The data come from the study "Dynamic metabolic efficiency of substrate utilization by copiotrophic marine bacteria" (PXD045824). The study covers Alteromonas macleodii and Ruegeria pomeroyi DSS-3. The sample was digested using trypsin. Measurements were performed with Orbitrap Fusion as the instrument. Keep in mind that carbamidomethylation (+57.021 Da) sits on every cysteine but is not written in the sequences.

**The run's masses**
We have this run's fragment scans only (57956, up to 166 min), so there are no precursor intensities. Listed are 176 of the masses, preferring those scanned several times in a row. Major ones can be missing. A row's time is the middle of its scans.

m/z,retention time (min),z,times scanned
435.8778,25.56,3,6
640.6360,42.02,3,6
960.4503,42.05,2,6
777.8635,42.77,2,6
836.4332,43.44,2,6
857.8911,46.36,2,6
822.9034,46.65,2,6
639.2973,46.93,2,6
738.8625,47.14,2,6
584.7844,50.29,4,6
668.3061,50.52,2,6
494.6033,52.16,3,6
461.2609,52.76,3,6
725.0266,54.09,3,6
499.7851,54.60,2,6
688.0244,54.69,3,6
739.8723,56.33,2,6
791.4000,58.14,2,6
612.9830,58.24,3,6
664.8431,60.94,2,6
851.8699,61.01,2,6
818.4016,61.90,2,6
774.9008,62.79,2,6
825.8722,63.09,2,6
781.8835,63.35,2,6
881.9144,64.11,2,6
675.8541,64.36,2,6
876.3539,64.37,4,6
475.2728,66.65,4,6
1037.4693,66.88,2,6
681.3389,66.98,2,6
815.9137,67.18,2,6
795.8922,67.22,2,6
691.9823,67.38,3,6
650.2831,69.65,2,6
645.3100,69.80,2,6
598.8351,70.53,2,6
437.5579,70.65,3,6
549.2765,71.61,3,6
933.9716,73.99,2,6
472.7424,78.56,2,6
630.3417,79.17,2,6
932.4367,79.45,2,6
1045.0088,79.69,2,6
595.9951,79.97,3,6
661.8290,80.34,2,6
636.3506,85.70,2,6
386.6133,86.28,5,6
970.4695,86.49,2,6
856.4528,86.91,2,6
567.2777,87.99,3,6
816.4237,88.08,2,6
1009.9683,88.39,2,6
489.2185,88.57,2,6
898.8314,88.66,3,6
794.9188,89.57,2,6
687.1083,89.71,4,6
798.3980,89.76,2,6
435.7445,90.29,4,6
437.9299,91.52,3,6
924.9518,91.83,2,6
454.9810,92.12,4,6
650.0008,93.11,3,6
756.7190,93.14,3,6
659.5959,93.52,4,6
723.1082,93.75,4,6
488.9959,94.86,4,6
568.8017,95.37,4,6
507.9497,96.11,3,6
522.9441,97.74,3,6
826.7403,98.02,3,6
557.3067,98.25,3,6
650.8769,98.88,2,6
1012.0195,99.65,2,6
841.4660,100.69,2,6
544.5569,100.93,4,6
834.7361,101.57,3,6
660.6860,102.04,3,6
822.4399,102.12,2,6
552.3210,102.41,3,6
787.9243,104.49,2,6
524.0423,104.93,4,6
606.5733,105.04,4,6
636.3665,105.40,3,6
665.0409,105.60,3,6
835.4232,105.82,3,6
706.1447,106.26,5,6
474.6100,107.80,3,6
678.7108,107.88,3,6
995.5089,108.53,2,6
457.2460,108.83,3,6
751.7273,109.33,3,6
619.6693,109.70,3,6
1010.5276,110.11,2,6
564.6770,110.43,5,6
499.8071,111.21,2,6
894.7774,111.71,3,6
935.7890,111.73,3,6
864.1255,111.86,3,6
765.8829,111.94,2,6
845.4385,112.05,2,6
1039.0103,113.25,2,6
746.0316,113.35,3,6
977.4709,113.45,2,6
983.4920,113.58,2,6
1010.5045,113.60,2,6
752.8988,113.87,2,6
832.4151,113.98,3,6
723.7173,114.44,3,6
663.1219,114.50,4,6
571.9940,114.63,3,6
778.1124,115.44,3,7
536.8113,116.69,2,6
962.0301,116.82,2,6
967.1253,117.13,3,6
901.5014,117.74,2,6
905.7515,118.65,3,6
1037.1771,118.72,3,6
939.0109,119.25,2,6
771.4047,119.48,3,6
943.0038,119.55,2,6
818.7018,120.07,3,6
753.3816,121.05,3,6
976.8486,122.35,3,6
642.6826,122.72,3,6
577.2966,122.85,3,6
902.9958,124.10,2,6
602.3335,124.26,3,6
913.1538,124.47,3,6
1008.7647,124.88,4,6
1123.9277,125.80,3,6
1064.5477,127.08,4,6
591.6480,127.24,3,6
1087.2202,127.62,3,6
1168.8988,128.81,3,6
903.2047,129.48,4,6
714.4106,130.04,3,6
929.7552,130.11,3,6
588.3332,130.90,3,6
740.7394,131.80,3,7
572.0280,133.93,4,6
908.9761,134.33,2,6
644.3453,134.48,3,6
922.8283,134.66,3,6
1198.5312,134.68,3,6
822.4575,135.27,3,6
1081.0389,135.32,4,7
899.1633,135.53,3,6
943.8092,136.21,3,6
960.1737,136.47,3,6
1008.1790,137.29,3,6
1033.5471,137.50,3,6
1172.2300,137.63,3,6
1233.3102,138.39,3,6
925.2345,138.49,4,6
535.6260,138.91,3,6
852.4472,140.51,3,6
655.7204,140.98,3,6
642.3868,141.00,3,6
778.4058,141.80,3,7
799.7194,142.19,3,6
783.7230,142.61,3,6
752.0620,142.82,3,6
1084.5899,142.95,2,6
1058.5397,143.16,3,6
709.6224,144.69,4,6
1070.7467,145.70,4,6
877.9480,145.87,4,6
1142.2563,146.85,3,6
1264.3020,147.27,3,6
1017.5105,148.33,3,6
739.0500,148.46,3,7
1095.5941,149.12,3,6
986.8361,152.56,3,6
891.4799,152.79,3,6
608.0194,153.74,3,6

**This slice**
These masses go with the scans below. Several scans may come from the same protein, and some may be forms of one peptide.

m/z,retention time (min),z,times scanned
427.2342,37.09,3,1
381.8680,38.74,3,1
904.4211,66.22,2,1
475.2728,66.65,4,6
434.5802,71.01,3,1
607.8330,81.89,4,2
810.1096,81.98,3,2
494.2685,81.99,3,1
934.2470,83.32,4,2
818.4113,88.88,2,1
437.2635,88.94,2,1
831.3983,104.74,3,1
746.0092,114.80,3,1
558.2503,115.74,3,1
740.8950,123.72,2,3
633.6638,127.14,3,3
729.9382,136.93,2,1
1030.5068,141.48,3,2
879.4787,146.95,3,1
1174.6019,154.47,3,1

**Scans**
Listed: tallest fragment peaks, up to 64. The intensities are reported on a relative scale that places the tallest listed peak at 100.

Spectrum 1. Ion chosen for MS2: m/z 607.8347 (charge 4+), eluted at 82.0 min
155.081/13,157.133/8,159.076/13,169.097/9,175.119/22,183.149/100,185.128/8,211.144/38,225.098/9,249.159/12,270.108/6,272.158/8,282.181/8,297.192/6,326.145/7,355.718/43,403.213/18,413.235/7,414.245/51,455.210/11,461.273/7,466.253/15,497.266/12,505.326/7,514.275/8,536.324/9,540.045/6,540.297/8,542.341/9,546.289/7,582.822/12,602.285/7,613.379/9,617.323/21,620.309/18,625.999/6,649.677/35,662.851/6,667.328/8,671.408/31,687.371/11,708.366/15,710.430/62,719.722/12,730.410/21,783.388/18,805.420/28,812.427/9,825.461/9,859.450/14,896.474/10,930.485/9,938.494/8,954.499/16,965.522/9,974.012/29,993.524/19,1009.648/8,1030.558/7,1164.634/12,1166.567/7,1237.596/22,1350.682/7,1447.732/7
Potential peptides:
1. ASIPIASGRPWQPIEDPAKPAAR (prob. 0.55)
2. SAIPIASGRPWQPIEDPAKPAAR (prob. 0.35)
Identified fragments (top candidate): 159.076 b2, 175.119 y1, 272.158 b3, 282.181 int. PIA, 297.192 int. PAK, 355.718 y7++, 413.235 y8++, 414.245 y4, 455.210 int. PIED, 540.045 y20++++, 540.297 y20++++ isotope, 542.341 y5, 582.822 y11++, 613.379 y6, 625.999 y17+++, 649.677 y18+++, 687.371 y19+++, 710.430 y7, 719.722 y20+++, 825.461 y8, 938.494 y17++, 954.499 y9, 974.012 y18++, 1030.558 y19++, 1164.634 y11

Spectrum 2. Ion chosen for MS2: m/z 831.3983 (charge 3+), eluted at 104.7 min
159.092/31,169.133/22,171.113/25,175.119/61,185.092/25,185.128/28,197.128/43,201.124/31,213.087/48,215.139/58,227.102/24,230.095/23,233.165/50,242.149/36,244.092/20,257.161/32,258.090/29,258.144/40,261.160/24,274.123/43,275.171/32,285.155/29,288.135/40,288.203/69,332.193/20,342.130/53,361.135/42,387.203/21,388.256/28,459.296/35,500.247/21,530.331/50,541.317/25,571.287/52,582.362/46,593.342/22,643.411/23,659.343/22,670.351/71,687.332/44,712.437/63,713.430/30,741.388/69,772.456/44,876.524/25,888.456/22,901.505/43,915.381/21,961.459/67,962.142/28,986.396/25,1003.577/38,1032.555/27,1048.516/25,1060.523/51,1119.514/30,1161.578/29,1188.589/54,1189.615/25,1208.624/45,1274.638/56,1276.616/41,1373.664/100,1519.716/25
Potential peptides:
1. AGKDGAAVAFCAPDEMEELAAIQK (prob. 0.99)
Identified fragments: 242.149 int. AAV, 244.092 int. DGA, 257.161 b3, 258.144 y2-NH3, 275.171 y2, 342.130 int. PDE, 388.256 y3, 459.296 y4, 500.247 b6, 530.331 y5, 571.287 b7, 643.411 y6, 670.351 b8, 687.332 y12++, 741.388 b9, 772.456 y7, 888.456 b10, 901.505 y8, 961.459 y17++, 1032.555 y9, 1119.514 b12, 1161.578 y10, 1276.616 y11, 1373.664 y12

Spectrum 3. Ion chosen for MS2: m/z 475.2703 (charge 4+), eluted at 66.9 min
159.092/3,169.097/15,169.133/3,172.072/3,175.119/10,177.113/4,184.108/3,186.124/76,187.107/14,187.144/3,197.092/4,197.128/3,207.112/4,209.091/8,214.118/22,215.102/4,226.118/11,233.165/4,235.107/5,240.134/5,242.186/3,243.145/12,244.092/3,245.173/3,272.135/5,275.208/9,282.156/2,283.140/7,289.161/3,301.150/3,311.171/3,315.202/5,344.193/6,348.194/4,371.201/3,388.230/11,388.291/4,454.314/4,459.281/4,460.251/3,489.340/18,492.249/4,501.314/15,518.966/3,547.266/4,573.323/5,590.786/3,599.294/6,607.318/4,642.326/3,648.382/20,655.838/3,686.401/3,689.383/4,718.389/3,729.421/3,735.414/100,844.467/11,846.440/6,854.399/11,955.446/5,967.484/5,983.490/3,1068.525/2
Potential peptides: unknown

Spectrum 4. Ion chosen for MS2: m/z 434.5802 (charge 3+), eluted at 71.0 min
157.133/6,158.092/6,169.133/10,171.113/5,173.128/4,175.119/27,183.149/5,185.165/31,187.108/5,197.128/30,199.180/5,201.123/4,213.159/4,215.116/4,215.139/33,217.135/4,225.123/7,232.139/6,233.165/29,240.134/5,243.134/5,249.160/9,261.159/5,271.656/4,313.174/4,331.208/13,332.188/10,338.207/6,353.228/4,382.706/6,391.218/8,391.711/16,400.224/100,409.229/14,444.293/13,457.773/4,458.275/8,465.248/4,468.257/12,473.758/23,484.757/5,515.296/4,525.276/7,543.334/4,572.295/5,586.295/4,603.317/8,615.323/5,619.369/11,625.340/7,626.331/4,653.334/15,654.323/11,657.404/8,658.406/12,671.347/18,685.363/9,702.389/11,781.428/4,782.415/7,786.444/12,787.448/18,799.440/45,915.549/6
Potential peptides:
1. ELLFPVRDGQK (prob. 0.99)
Identified fragments: 169.133 int. PV-CO, 197.128 int. PV, 215.139 a2, 225.123 b2-H2O, 233.165 int. LF-CO, 243.134 b2, 261.159 int. LF, 338.207 b3-H2O, 353.228 int. PVR, 391.218 y7-H2O++, 391.711 y7-NH3++, 400.224 y7++, 465.248 y8-NH3++, 468.257 int. PVRD, 473.758 y8++, 525.276 int. PVRDG, 586.295 y5-NH3, 603.317 y5, 653.334 int. PVRDGQ, 685.363 y6-NH3, 702.389 y6, 781.428 y7-H2O, 782.415 y7-NH3, 799.440 y7

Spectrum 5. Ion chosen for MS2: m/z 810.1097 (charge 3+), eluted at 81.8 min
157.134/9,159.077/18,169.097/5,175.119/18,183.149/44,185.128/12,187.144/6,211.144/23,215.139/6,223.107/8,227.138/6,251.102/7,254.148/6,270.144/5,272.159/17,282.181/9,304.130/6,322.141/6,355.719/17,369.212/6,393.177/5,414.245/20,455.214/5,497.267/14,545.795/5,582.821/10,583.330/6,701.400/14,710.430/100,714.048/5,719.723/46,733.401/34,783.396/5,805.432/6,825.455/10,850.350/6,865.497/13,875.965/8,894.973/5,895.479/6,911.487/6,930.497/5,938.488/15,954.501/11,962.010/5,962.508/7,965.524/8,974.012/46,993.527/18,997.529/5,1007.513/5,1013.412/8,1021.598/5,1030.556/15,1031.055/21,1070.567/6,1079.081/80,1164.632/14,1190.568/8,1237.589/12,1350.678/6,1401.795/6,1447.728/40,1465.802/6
Potential peptides:
1. ASIPIASGRPWQPIEDPAKPAAR (prob. 0.70)
2. SAIPIASGRPWQPIEDPAKPAAR (prob. 0.20)
Identified fragments (top candidate): 157.134 int. IA-CO, 159.077 b2, 169.097 int. PA, 175.119 y1, 183.149 int. IP-CO, 185.128 int. IA, 211.144 int. IP, 254.148 b3-H2O, 272.159 b3, 282.181 int. PIA, 355.719 y7++, 369.212 b4, 414.245 y4, 455.214 int. PIED, 582.821 y11++, 710.430 y7, 719.723 y20+++, 825.455 y8, 894.973 y16++, 895.479 y16++ isotope, 938.488 y17++, 954.501 y9, 974.012 y18++, 1030.556 y19++, 1031.055 y19++ isotope, 1070.567 y20-NH3++, 1079.081 y20++, 1164.632 y11

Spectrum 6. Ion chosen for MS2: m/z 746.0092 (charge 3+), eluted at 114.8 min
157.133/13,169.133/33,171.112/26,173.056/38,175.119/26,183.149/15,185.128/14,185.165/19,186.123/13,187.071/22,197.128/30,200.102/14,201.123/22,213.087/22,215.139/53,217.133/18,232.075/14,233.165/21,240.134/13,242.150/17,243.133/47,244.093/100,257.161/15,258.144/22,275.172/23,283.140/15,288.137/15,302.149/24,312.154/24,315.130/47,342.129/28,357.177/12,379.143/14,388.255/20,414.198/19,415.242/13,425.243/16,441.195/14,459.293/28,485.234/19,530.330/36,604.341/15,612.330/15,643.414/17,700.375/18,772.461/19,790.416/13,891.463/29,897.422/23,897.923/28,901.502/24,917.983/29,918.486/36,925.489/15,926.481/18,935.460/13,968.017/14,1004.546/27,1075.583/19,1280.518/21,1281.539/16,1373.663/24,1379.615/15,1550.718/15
Against scan 2, this peptide measures about 256.17 Da lighter. The peaks in common include that scan's y2, y3, y4, y5, y6, y7, y8 and y12.
Potential peptides:
1. DGAAVAFCAPDEMEELAAIQK (prob. 0.90)
Identified fragments: 173.056 b2, 200.102 int. GAA, 242.150 int. AAV, 244.093 b3, 257.161 y2-H2O, 258.144 y2-NH3, 275.172 y2, 315.130 b4, 342.129 int. PDE, 379.143 int. AFC, 388.255 y3, 414.198 b5, 459.293 y4, 485.234 b6, 530.330 y5, 643.414 y6, 772.461 y7, 901.502 y8, 1373.663 y12

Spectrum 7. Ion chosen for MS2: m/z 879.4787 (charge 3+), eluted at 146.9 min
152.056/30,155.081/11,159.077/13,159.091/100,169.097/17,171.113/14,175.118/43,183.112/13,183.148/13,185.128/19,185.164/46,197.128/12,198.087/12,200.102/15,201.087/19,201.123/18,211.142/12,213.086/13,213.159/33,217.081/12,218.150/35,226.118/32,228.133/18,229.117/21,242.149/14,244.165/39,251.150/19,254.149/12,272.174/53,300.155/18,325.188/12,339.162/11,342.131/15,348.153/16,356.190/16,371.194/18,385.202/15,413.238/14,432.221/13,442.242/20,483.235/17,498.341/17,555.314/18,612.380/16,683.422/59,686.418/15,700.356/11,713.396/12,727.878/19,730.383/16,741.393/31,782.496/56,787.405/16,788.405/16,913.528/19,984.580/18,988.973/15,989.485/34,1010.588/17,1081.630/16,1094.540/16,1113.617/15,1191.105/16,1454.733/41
Potential peptides:
1. LDLAADTLVIDAENTADLVANPLLR (prob. 0.98)
Identified fragments: 175.118 y1, 201.123 a2, 229.117 b2, 300.155 int. DLA, 325.188 int. NPL, 371.194 int. DLAA, 413.238 b4, 498.341 y4, 612.380 y5, 683.422 y6, 700.356 b7, 713.396 y13++, 782.496 y7, 1010.588 y9, 1081.630 y10, 1454.733 b14
Probably co-isolated: WIAAIEAVPAWQSVEAQVQQVLAK, 3+, precursor 879.15. Ions: 218.150 y2, 442.242 b4, 686.418 y6, 984.580 y9, 1113.617 y10

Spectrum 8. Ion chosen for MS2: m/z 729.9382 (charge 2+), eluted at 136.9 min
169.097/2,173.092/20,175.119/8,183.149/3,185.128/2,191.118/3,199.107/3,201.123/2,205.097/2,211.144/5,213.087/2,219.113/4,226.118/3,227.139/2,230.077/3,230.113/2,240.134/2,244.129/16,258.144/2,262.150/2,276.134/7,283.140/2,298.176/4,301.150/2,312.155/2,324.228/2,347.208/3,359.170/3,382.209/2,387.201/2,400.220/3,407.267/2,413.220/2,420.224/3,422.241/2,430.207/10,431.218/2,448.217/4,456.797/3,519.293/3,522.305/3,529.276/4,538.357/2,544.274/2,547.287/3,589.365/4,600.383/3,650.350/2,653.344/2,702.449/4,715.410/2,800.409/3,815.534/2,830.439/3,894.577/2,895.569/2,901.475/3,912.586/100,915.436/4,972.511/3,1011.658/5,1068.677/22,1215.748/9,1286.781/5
Potential peptides:
1. TAAFGVPLITLLSR (prob. 0.99)
Identified fragments: 173.092 b2, 175.119 y1, 183.149 int. PL-CO, 191.118 int. AF-CO, 201.123 int. LS, 205.097 int. FG, 211.144 int. PL, 219.113 int. AF, 226.118 b3-H2O, 244.129 b3, 262.150 y2, 276.134 int. AFG, 324.228 int. PLI, 420.224 a5, 430.207 b5-H2O, 448.217 b5, 456.797 y8++, 519.293 a6, 529.276 b6-H2O, 538.357 int. PLITL, 547.287 b6, 589.365 y5, 702.449 y6, 815.534 y7, 894.577 y8-H2O, 895.569 y8-NH3, 912.586 y8, 1011.658 y9, 1068.677 y10, 1215.748 y11, 1286.781 y12
Probably co-isolated: DGGYPPLNLDNIDFMALYR, 3+, precursor 728.69. Ions: 230.077 b3, 522.305 y4, 653.344 y5, 800.409 y6, 915.436 y7

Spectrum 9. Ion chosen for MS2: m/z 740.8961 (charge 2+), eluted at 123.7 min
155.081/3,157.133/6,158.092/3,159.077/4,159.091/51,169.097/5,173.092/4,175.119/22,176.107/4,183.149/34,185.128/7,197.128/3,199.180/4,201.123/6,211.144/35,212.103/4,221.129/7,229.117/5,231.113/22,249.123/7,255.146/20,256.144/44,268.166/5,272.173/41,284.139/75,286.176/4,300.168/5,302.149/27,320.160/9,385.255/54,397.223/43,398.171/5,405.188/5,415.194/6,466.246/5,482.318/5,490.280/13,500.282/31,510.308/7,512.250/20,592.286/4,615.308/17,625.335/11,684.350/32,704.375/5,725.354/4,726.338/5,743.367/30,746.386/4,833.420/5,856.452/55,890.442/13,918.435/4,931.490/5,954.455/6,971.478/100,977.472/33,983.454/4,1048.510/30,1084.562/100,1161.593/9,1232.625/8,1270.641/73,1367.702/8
Potential peptides:
1. LPWLDLQDDLPR (prob. 0.99)
Identified fragments: 158.092 y1-NH3, 159.091 immonium W, 175.119 y1, 183.149 a2, 201.123 int. LD-CO, 211.144 b2, 229.117 int. LD, 255.146 y2-NH3, 256.144 int. PW-CO, 272.173 y2, 284.139 int. PW, 300.168 int. WL, 385.255 y3, 397.223 b3, 415.194 int. WLD, 500.282 y4, 510.308 b4, 512.250 int. PWLD, 615.308 y5, 625.335 b5, 684.350 y11++, 725.354 y6-H2O, 726.338 y6-NH3, 743.367 y6, 856.452 y7, 954.455 y8-NH3, 971.478 y8, 1084.562 y9, 1270.641 y10, 1367.702 y11
Probably co-isolated: FTALASGEVDMLAR, 2+, precursor 740.88. Ions: 249.123 b2, 320.160 b3, 490.280 y4, 704.375 y6, 833.420 y7, 890.442 y8, 977.472 y9, 1048.510 y10, 1161.593 y11, 1232.625 y12

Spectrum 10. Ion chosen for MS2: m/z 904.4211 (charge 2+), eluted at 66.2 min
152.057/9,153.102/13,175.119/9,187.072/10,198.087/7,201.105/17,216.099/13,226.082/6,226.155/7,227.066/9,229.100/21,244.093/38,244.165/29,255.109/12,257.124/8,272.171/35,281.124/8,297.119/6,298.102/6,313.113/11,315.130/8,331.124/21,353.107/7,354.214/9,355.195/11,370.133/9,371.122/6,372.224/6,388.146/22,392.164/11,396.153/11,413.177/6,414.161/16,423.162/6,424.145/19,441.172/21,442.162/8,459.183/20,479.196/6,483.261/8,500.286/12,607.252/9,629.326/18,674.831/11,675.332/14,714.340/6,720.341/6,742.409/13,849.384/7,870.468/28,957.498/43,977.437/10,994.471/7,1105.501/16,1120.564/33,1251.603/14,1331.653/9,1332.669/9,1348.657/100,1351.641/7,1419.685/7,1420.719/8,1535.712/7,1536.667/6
Potential peptides:
1. GSQDAPMYSGALEQQPK with an M+1 precursor (prob. 0.99)
Identified fragments: 187.072 int. DA, 198.087 int. SQ-H2O, 201.105 int. PM-CO, 216.099 int. SQ, 226.155 y2-H2O, 229.100 int. PM, 244.093 int. QD, 244.165 y2, 255.109 b3-H2O, 257.124 int. QQ, 313.113 int. SQD-H2O, 315.130 int. QDA, 331.124 int. SQD, 354.214 y3-H2O, 355.195 y3-NH3, 370.133 b4-H2O, 371.122 b4-NH3, 372.224 y3, 388.146 b4, 392.164 int. PMY, 441.172 b5-H2O, 459.183 b5, 479.196 int. PMYS, 500.286 y4, 607.252 int. PMYSGA, 629.326 y5, 674.831 y12++, 675.332 y12++ isotope, 742.409 y6, 870.468 y8, 957.498 y9, 1120.564 y10, 1251.603 y11, 1348.657 y12, 1419.685 y13

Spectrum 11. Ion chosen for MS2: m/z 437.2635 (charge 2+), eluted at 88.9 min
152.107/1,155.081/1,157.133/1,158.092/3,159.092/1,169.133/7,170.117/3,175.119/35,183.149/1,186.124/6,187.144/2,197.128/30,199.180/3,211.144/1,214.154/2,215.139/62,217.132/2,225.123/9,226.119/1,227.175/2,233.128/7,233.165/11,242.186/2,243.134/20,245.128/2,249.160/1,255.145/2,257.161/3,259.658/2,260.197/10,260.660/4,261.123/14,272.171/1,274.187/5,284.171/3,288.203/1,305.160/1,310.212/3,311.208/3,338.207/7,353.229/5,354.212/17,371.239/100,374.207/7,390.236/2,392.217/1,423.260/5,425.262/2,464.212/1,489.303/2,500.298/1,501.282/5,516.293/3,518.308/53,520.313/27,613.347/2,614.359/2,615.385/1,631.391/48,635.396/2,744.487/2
Compared with scan 4, this peptide measures about 428.21 Da lighter. Shared peaks include scan 4's b2. Moved by the same mass, divided by the ion's charge: scan 4's y6 to 274.187 (y2 here), y7 to 371.239 (y3 here), y8++ to 259.658 (y4++ here).
Potential peptides:
1. ELLFPVR (prob. 0.99)
Identified fragments: 158.092 y1-NH3, 169.133 int. PV-CO, 175.119 y1, 197.128 int. PV, 199.180 int. LL-CO, 215.139 a2, 217.132 int. FP-CO, 225.123 b2-H2O, 227.175 int. LL, 243.134 b2, 245.128 int. FP, 257.161 y2-NH3, 259.658 y4++, 274.187 y2, 338.207 b3-H2O, 353.229 y3-H2O, 354.212 y3-NH3, 371.239 y3, 500.298 y4-H2O, 501.282 y4-NH3, 518.308 y4, 614.359 y5-NH3, 631.391 y5

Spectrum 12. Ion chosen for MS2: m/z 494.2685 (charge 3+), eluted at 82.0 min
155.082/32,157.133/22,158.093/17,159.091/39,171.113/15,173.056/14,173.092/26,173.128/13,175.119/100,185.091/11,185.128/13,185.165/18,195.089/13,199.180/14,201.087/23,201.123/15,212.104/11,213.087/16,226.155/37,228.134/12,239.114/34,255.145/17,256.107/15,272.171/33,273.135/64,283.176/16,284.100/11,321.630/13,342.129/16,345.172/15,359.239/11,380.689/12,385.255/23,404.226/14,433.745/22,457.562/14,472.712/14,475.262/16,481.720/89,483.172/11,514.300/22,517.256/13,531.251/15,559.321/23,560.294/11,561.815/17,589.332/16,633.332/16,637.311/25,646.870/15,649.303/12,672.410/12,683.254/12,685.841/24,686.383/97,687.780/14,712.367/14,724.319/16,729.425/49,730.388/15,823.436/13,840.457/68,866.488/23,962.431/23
Same neutral mass as scan 9, at another charge, but 42 min earlier. Recurring here: scan 9's y1, y2 and y3.
Potential peptides:
1. LPWLDLQDDLPR (prob. 0.80)
Identified fragments: 158.093 y1-NH3, 159.091 immonium W, 175.119 y1, 255.145 y2-NH3, 272.171 y2, 385.255 y3, 866.488 b7

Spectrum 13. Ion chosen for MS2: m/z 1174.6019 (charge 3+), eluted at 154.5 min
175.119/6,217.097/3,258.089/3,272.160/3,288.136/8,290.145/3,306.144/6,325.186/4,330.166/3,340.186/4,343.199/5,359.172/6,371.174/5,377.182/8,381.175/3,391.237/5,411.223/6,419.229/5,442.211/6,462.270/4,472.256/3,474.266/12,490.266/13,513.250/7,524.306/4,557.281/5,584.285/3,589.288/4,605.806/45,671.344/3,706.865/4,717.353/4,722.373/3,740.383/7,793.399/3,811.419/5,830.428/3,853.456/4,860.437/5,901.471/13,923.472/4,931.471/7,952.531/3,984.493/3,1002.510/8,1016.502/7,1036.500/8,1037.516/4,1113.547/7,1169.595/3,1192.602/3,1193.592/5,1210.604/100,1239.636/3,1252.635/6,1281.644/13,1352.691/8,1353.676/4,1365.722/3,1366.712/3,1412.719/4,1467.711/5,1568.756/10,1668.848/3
Potential peptides:
1. FSAIAPCIAAPLEAITDLVTDAAPPDALQDALDR (prob. 0.99)
Identified fragments: 175.119 y1, 217.097 b2-H2O, 258.089 int. PC, 272.160 int. SAI, 288.136 b3-H2O, 290.145 y2, 306.144 b3, 330.166 int. ITD, 340.186 int. PLE, 343.199 int. SAIA, 371.174 int. PCI, 381.175 int. APPD, 391.237 a4, 411.223 int. APLE, 419.229 b4, 442.211 int. IAPC, 462.270 a5, 472.256 b5-H2O, 474.266 y4, 490.266 b5, 513.250 int. PCIAA, 524.306 int. PLEAI, 557.281 y10++, 589.288 y5, 605.806 y11++, 717.353 y6, 830.428 y7, 860.437 b8, 901.471 y8, 931.471 b9, 984.493 b10-H2O, 1002.510 b10, 1016.502 y9, 1113.547 y10, 1192.602 y11-H2O, 1193.592 y11-NH3, 1210.604 y11, 1281.644 y12, 1352.691 y13, 1412.719 b14, 1467.711 y14, 1568.756 y15

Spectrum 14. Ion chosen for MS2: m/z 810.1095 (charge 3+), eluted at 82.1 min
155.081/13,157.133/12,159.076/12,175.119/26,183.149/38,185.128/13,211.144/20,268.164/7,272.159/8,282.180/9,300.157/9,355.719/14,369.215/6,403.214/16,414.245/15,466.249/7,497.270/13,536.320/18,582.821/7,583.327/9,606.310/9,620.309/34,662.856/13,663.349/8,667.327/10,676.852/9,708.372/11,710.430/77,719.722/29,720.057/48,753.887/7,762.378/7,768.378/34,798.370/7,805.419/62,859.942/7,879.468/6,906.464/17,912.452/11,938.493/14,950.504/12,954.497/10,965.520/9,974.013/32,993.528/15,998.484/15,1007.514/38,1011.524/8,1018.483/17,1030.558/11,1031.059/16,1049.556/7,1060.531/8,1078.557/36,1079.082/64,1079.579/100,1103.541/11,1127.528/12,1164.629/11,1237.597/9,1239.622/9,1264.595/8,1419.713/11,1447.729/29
Potential peptides:
1. ASIPIASGRPWQPIEDPAKPAAR (prob. 0.55)
2. SAIPIASGRPWQPIEDPAKPAAR (prob. 0.35)
Identified fragments (top candidate): 159.076 b2, 175.119 y1, 272.159 b3, 282.180 int. PIA, 355.719 y7++, 369.215 b4, 414.245 y4, 536.320 int. PAKPAA, 582.821 y11++, 583.327 y11++ isotope, 710.430 y7, 719.722 y20+++, 720.057 y20+++ isotope, 859.942 b16++, 938.493 y17++, 954.497 y9, 974.013 y18++, 1030.558 y19++, 1031.059 y19++ isotope, 1079.082 y20++, 1079.579 y20++ isotope, 1164.629 y11

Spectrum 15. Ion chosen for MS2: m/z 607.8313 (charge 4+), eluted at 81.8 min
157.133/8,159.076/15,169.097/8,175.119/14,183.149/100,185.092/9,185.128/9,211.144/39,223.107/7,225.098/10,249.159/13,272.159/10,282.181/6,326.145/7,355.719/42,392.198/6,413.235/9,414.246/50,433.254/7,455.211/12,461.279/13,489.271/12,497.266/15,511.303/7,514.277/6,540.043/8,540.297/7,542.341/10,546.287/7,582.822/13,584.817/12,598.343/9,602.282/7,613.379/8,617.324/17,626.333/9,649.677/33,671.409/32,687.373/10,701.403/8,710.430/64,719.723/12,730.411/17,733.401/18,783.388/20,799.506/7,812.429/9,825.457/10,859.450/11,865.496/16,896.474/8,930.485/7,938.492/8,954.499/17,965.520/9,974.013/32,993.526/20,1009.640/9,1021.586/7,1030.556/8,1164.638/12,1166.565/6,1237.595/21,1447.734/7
Potential peptides:
1. ASIPIASGRPWQPIEDPAKPAAR (prob. 0.55)
2. SAIPIASGRPWQPIEDPAKPAAR (prob. 0.35)
Identified fragments (top candidate): 159.076 b2, 175.119 y1, 272.159 b3, 282.181 int. PIA, 355.719 y7++, 413.235 y8++, 414.246 y4, 455.211 int. PIED, 540.043 y20++++, 540.297 y20++++ isotope, 542.341 y5, 582.822 y11++, 613.379 y6, 649.677 y18+++, 687.373 y19+++, 710.430 y7, 719.723 y20+++, 825.457 y8, 938.492 y17++, 954.499 y9, 974.013 y18++, 1030.556 y19++, 1164.638 y11

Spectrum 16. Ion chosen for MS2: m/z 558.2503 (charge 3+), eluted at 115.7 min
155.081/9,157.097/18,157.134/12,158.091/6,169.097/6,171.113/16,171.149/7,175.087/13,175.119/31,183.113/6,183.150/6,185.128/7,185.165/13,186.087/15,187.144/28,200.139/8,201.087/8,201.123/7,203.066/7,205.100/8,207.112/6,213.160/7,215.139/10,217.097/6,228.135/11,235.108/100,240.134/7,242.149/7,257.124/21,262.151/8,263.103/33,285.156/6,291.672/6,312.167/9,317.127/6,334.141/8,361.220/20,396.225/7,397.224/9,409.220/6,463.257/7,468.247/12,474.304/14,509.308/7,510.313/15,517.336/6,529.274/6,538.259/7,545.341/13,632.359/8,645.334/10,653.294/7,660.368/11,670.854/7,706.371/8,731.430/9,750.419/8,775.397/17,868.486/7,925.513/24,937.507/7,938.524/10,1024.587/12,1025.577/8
Potential peptides:
1. SDFDMMGLDDALVSR with an M+1 precursor (prob. 0.99)
Identified fragments: 158.091 y1-NH3, 175.119 y1, 203.066 b2, 262.151 y2, 361.220 y3, 474.304 y4, 545.341 y5, 653.294 y12-NH3++, 660.368 y6, 775.397 y7

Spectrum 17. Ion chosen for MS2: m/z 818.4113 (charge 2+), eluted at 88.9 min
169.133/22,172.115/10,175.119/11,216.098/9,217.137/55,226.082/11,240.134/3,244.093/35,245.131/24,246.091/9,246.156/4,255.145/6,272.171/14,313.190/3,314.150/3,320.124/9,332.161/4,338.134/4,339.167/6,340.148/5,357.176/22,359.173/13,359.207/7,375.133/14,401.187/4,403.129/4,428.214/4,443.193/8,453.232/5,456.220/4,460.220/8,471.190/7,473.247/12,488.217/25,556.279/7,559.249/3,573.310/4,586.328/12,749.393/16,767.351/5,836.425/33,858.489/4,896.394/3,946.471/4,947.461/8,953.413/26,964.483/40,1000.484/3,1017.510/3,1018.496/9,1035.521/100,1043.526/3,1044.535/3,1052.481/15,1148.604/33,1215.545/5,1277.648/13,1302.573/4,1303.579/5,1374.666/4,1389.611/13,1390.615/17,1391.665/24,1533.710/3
Potential peptides:
1. LMNEIAQSYLNSPR (prob. 0.99)
Identified fragments: 175.119 y1, 216.098 int. QS, 217.137 a2, 226.082 int. NE-H2O, 244.093 int. NE, 245.131 b2, 246.091 int. MN, 255.145 y2-NH3, 272.171 y2, 339.167 int. NEI-H2O, 357.176 int. NEI, 359.173 b3, 359.207 y3, 375.133 int. MNE, 428.214 int. NEIA, 456.220 y4-NH3, 460.220 a4, 471.190 b4-NH3, 473.247 y4, 488.217 b4, 586.328 y5, 749.393 y6, 836.425 y7, 946.471 y8-H2O, 947.461 y8-NH3, 964.483 y8, 1017.510 y9-H2O, 1018.496 y9-NH3, 1035.521 y9, 1148.604 y10, 1277.648 y11, 1374.666 y12-NH3
Probably co-isolated: MISSYVGENAEFMR, 2+, precursor 817.37. Ions: 332.161 b3, 767.351 y6, 896.394 y7, 953.413 y8, 1052.481 y9, 1215.545 y10, 1302.573 y11, 1389.611 y12

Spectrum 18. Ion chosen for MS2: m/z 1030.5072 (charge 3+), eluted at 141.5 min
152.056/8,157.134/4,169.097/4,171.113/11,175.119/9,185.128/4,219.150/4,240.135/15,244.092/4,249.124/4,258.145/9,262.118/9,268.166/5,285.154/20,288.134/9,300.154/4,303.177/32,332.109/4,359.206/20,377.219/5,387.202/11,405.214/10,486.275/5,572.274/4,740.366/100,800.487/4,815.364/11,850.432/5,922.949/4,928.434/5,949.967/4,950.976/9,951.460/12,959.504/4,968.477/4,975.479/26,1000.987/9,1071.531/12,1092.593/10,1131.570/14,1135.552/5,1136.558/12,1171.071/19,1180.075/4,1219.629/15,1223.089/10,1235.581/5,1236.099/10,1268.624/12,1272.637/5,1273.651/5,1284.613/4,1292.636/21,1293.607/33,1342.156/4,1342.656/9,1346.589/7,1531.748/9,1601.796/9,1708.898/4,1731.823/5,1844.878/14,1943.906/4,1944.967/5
Potential peptides: no confident match
Seems to contain ions of: VGTFVNEAEELAEGAAFRLDLDPAPGDAGR, 3+, precursor 1029.84. Ions: 175.119 y1, 258.145 b3, 303.177 y3, 405.214 b4, 740.366 y8, 968.477 y10

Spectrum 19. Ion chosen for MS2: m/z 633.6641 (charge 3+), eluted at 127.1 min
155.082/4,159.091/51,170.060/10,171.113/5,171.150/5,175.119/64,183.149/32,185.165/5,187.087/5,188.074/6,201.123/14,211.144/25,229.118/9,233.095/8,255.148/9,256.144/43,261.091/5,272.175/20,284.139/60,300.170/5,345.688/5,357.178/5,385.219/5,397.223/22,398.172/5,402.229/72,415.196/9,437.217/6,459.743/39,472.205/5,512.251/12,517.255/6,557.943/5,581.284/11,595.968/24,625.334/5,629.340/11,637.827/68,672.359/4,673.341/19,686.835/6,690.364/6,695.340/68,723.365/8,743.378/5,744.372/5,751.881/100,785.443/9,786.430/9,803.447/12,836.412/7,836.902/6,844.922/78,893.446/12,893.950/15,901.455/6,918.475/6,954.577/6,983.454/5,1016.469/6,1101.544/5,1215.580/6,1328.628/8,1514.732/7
Against scan 9, the neutral mass is about 418.19 Da heavier. Shared peaks include scan 9's b2, b3, b5 and y1. Shifted by that mass, divided by the ion's charge: that scan's y2 to 690.364 (y5 here), y3 to 803.447 (y6 here), y4 to 918.475 (y7 here), y11++ to 893.446 (y14++ here).
Potential peptides:
1. LPWLDLQDDLPRFDR (prob. 0.99)
Identified fragments: 159.091 immonium W, 175.119 y1, 183.149 a2, 201.123 int. LD-CO, 211.144 b2, 229.118 int. LD, 256.144 int. PW-CO, 272.175 int. WL-CO, 284.139 int. PW, 300.170 int. WL, 345.688 y5++, 357.178 int. DLQ, 397.223 b3, 402.229 y6++, 415.196 int. WLD, 437.217 y3, 459.743 y7++, 472.205 int. DLQD, 512.251 int. PWLD, 517.255 y8++, 581.284 y9++, 595.968 y14+++, 625.334 b5, 637.827 y10++, 672.359 y5-H2O, 673.341 y5-NH3, 690.364 y5, 695.340 y11++, 751.881 y12++, 785.443 y6-H2O, 786.430 y6-NH3, 803.447 y6, 836.412 y13-NH3++, 844.922 y13++, 893.446 y14++, 893.950 y14++ isotope, 901.455 y7-NH3, 918.475 y7, 1016.469 y8-NH3

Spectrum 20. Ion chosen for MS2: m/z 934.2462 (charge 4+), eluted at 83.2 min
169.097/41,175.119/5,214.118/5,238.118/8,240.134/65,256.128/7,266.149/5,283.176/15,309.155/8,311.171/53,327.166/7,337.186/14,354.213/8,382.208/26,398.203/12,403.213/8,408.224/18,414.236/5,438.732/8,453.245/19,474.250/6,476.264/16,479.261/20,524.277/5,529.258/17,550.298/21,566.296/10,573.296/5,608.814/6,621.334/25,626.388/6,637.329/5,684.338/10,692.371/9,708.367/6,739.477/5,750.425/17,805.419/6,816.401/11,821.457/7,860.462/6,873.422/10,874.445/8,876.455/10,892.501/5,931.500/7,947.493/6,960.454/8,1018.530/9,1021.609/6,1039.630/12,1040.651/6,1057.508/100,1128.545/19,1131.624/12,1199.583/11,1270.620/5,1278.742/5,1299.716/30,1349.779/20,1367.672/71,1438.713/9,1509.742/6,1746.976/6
Potential peptides: none found

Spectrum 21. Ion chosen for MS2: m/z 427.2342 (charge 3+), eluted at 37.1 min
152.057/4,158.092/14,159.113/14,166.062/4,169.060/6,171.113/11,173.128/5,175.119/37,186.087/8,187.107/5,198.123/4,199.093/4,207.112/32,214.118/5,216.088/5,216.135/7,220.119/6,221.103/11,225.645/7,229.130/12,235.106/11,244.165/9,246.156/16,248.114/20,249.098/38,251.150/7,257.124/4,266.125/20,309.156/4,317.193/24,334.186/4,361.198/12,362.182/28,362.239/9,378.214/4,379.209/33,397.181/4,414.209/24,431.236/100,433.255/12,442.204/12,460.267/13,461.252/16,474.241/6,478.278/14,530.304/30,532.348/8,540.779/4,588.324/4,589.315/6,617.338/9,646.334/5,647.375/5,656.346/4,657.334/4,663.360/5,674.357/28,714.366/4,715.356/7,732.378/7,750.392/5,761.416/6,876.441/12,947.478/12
Potential peptides:
1. QHLVQGSVNAAR (prob. 0.99)
Identified fragments: 158.092 y1-NH3, 159.113 int. SV-CO, 175.119 y1, 186.087 int. QG, 187.107 int. SV, 214.118 int. VN, 229.130 y2-NH3, 246.156 y2, 248.114 b2-H2O, 249.098 b2-NH3, 251.150 int. HL, 257.124 int. NAA, 266.125 b2, 317.193 y3, 361.198 b3-H2O, 362.182 b3-NH3, 379.209 b3, 414.209 y4-NH3, 431.236 y4, 460.267 b4-H2O, 461.252 b4-NH3, 478.278 b4, 530.304 y5, 588.324 b5-H2O, 589.315 b5-NH3, 617.338 y6, 646.334 b6-NH3, 656.346 y7-H2O, 657.334 y7-NH3, 663.360 b6, 674.357 y7, 732.378 b7-H2O, 750.392 b7

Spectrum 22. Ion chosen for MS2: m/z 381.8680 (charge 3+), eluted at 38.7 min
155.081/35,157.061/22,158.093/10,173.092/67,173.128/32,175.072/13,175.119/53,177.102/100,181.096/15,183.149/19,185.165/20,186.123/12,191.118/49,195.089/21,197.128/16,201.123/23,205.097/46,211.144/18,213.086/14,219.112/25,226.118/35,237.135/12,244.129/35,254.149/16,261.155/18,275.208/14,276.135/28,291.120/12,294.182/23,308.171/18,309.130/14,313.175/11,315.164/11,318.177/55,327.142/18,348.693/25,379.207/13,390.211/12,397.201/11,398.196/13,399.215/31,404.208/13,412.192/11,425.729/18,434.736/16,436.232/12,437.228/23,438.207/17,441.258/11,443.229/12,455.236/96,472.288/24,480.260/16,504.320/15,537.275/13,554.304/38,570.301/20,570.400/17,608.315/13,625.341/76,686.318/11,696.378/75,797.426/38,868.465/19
Potential peptides:
1. AGFATAAVHGNK (prob. 0.99)
Identified fragments: 244.129 y2-NH3, 261.155 y2, 276.135 b3, 308.171 int. AVH, 309.130 int. HGN, 313.175 y6++, 315.164 int. ATAA, 318.177 y3, 348.693 y7++, 379.207 int. AAVH, 390.211 y8-H2O++, 399.215 y8++, 425.729 y9-H2O++, 434.736 y9++, 437.228 y4-H2O, 438.207 y4-NH3, 455.236 y4, 537.275 y5-NH3, 554.304 y5, 608.315 y6-NH3, 625.341 y6, 696.378 y7, 797.426 y8, 868.465 y9

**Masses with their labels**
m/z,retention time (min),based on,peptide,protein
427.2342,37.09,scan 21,QHLVQGSVNAAR,"Oxidoreductase, Gfo/Idh/MocA family (Q5LV50)"
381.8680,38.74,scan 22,AGFATAAVHGNK,RNA helicase (V5UYF4)
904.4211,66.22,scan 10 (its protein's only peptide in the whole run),GSQDAPMYSGALEQQPK with an M+1 precursor,"Transcriptional regulator, DeoR family (Q5LVJ4) (rests on one peptide)"
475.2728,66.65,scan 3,unlabelled,-
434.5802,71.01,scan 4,ELLFPVRDGQK,"Transcriptional regulator, merR family (Q5LPD4)"
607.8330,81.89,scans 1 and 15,ASIPIASGRPWQPIEDPAKPAAR (uncertain),-
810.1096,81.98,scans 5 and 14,ASIPIASGRPWQPIEDPAKPAAR (uncertain),-
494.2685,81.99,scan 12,LPWLDLQDDLPR (uncertain),"CENP-V/GFA domain-containing protein (Q5LPB5), if the peptide is right"
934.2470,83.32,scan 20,unlabelled,-
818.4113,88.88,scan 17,LMNEIAQSYLNSPR,RNA helicase (V5UYF4)
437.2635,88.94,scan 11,ELLFPVR,"Transcriptional regulator, merR family (Q5LPD4)"
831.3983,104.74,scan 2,AGKDGAAVAFCAPDEMEELAAIQK,RNA helicase (V5UYF4)
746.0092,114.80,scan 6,DGAAVAFCAPDEMEELAAIQK,RNA helicase (V5UYF4)
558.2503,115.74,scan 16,SDFDMMGLDDALVSR with an M+1 precursor,RNA helicase (V5UYF4)
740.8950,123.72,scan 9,LPWLDLQDDLPR,CENP-V/GFA domain-containing protein (Q5LPB5)
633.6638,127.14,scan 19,LPWLDLQDDLPRFDR,CENP-V/GFA domain-containing protein (Q5LPB5)
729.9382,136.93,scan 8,TAAFGVPLITLLSR,RNA helicase (V5UYF4)
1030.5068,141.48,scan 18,unlabelled,-
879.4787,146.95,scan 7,LDLAADTLVIDAENTADLVANPLLR,"Oxidoreductase, Gfo/Idh/MocA family (Q5LV50)"
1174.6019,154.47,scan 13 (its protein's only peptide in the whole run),FSAIAPCIAAPLEAITDLVTDAAPPDALQDALDR,"Transcriptional regulator, DeoR family (Q5LVJ4) (rests on one peptide)"

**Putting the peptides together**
- Scans 2, 6, 8, 16, 17 and 22: 6 peptides of RNA helicase (SPO2478, V5UYF4). These scans cover residues 2-16, 53-66, 193-206, 268-279 and 339-362 of its 420 residues.
- Scans 4 and 11: 2 peptides of Transcriptional regulator, merR family (SPO2914, Q5LPD4). These scans cover residues 29-39 of its 133 residues.
- Scans 7 and 21: 2 peptides of Oxidoreductase, Gfo/Idh/MocA family (SPO0852, Q5LV50). These scans cover residues 256-280 and 287-298 of its 699 residues.
- Scans 9 and 19: 2 peptides of CENP-V/GFA domain-containing protein (SPO2933, Q5LPB5). These scans cover residues 112-126 of its 129 residues. Scan 12 may belong here too.
- Scans 10 and 13: 2 peptides of Transcriptional regulator, DeoR family (SPO0707, Q5LVJ4). These scans cover residues 66-82 and 217-250 of its 291 residues.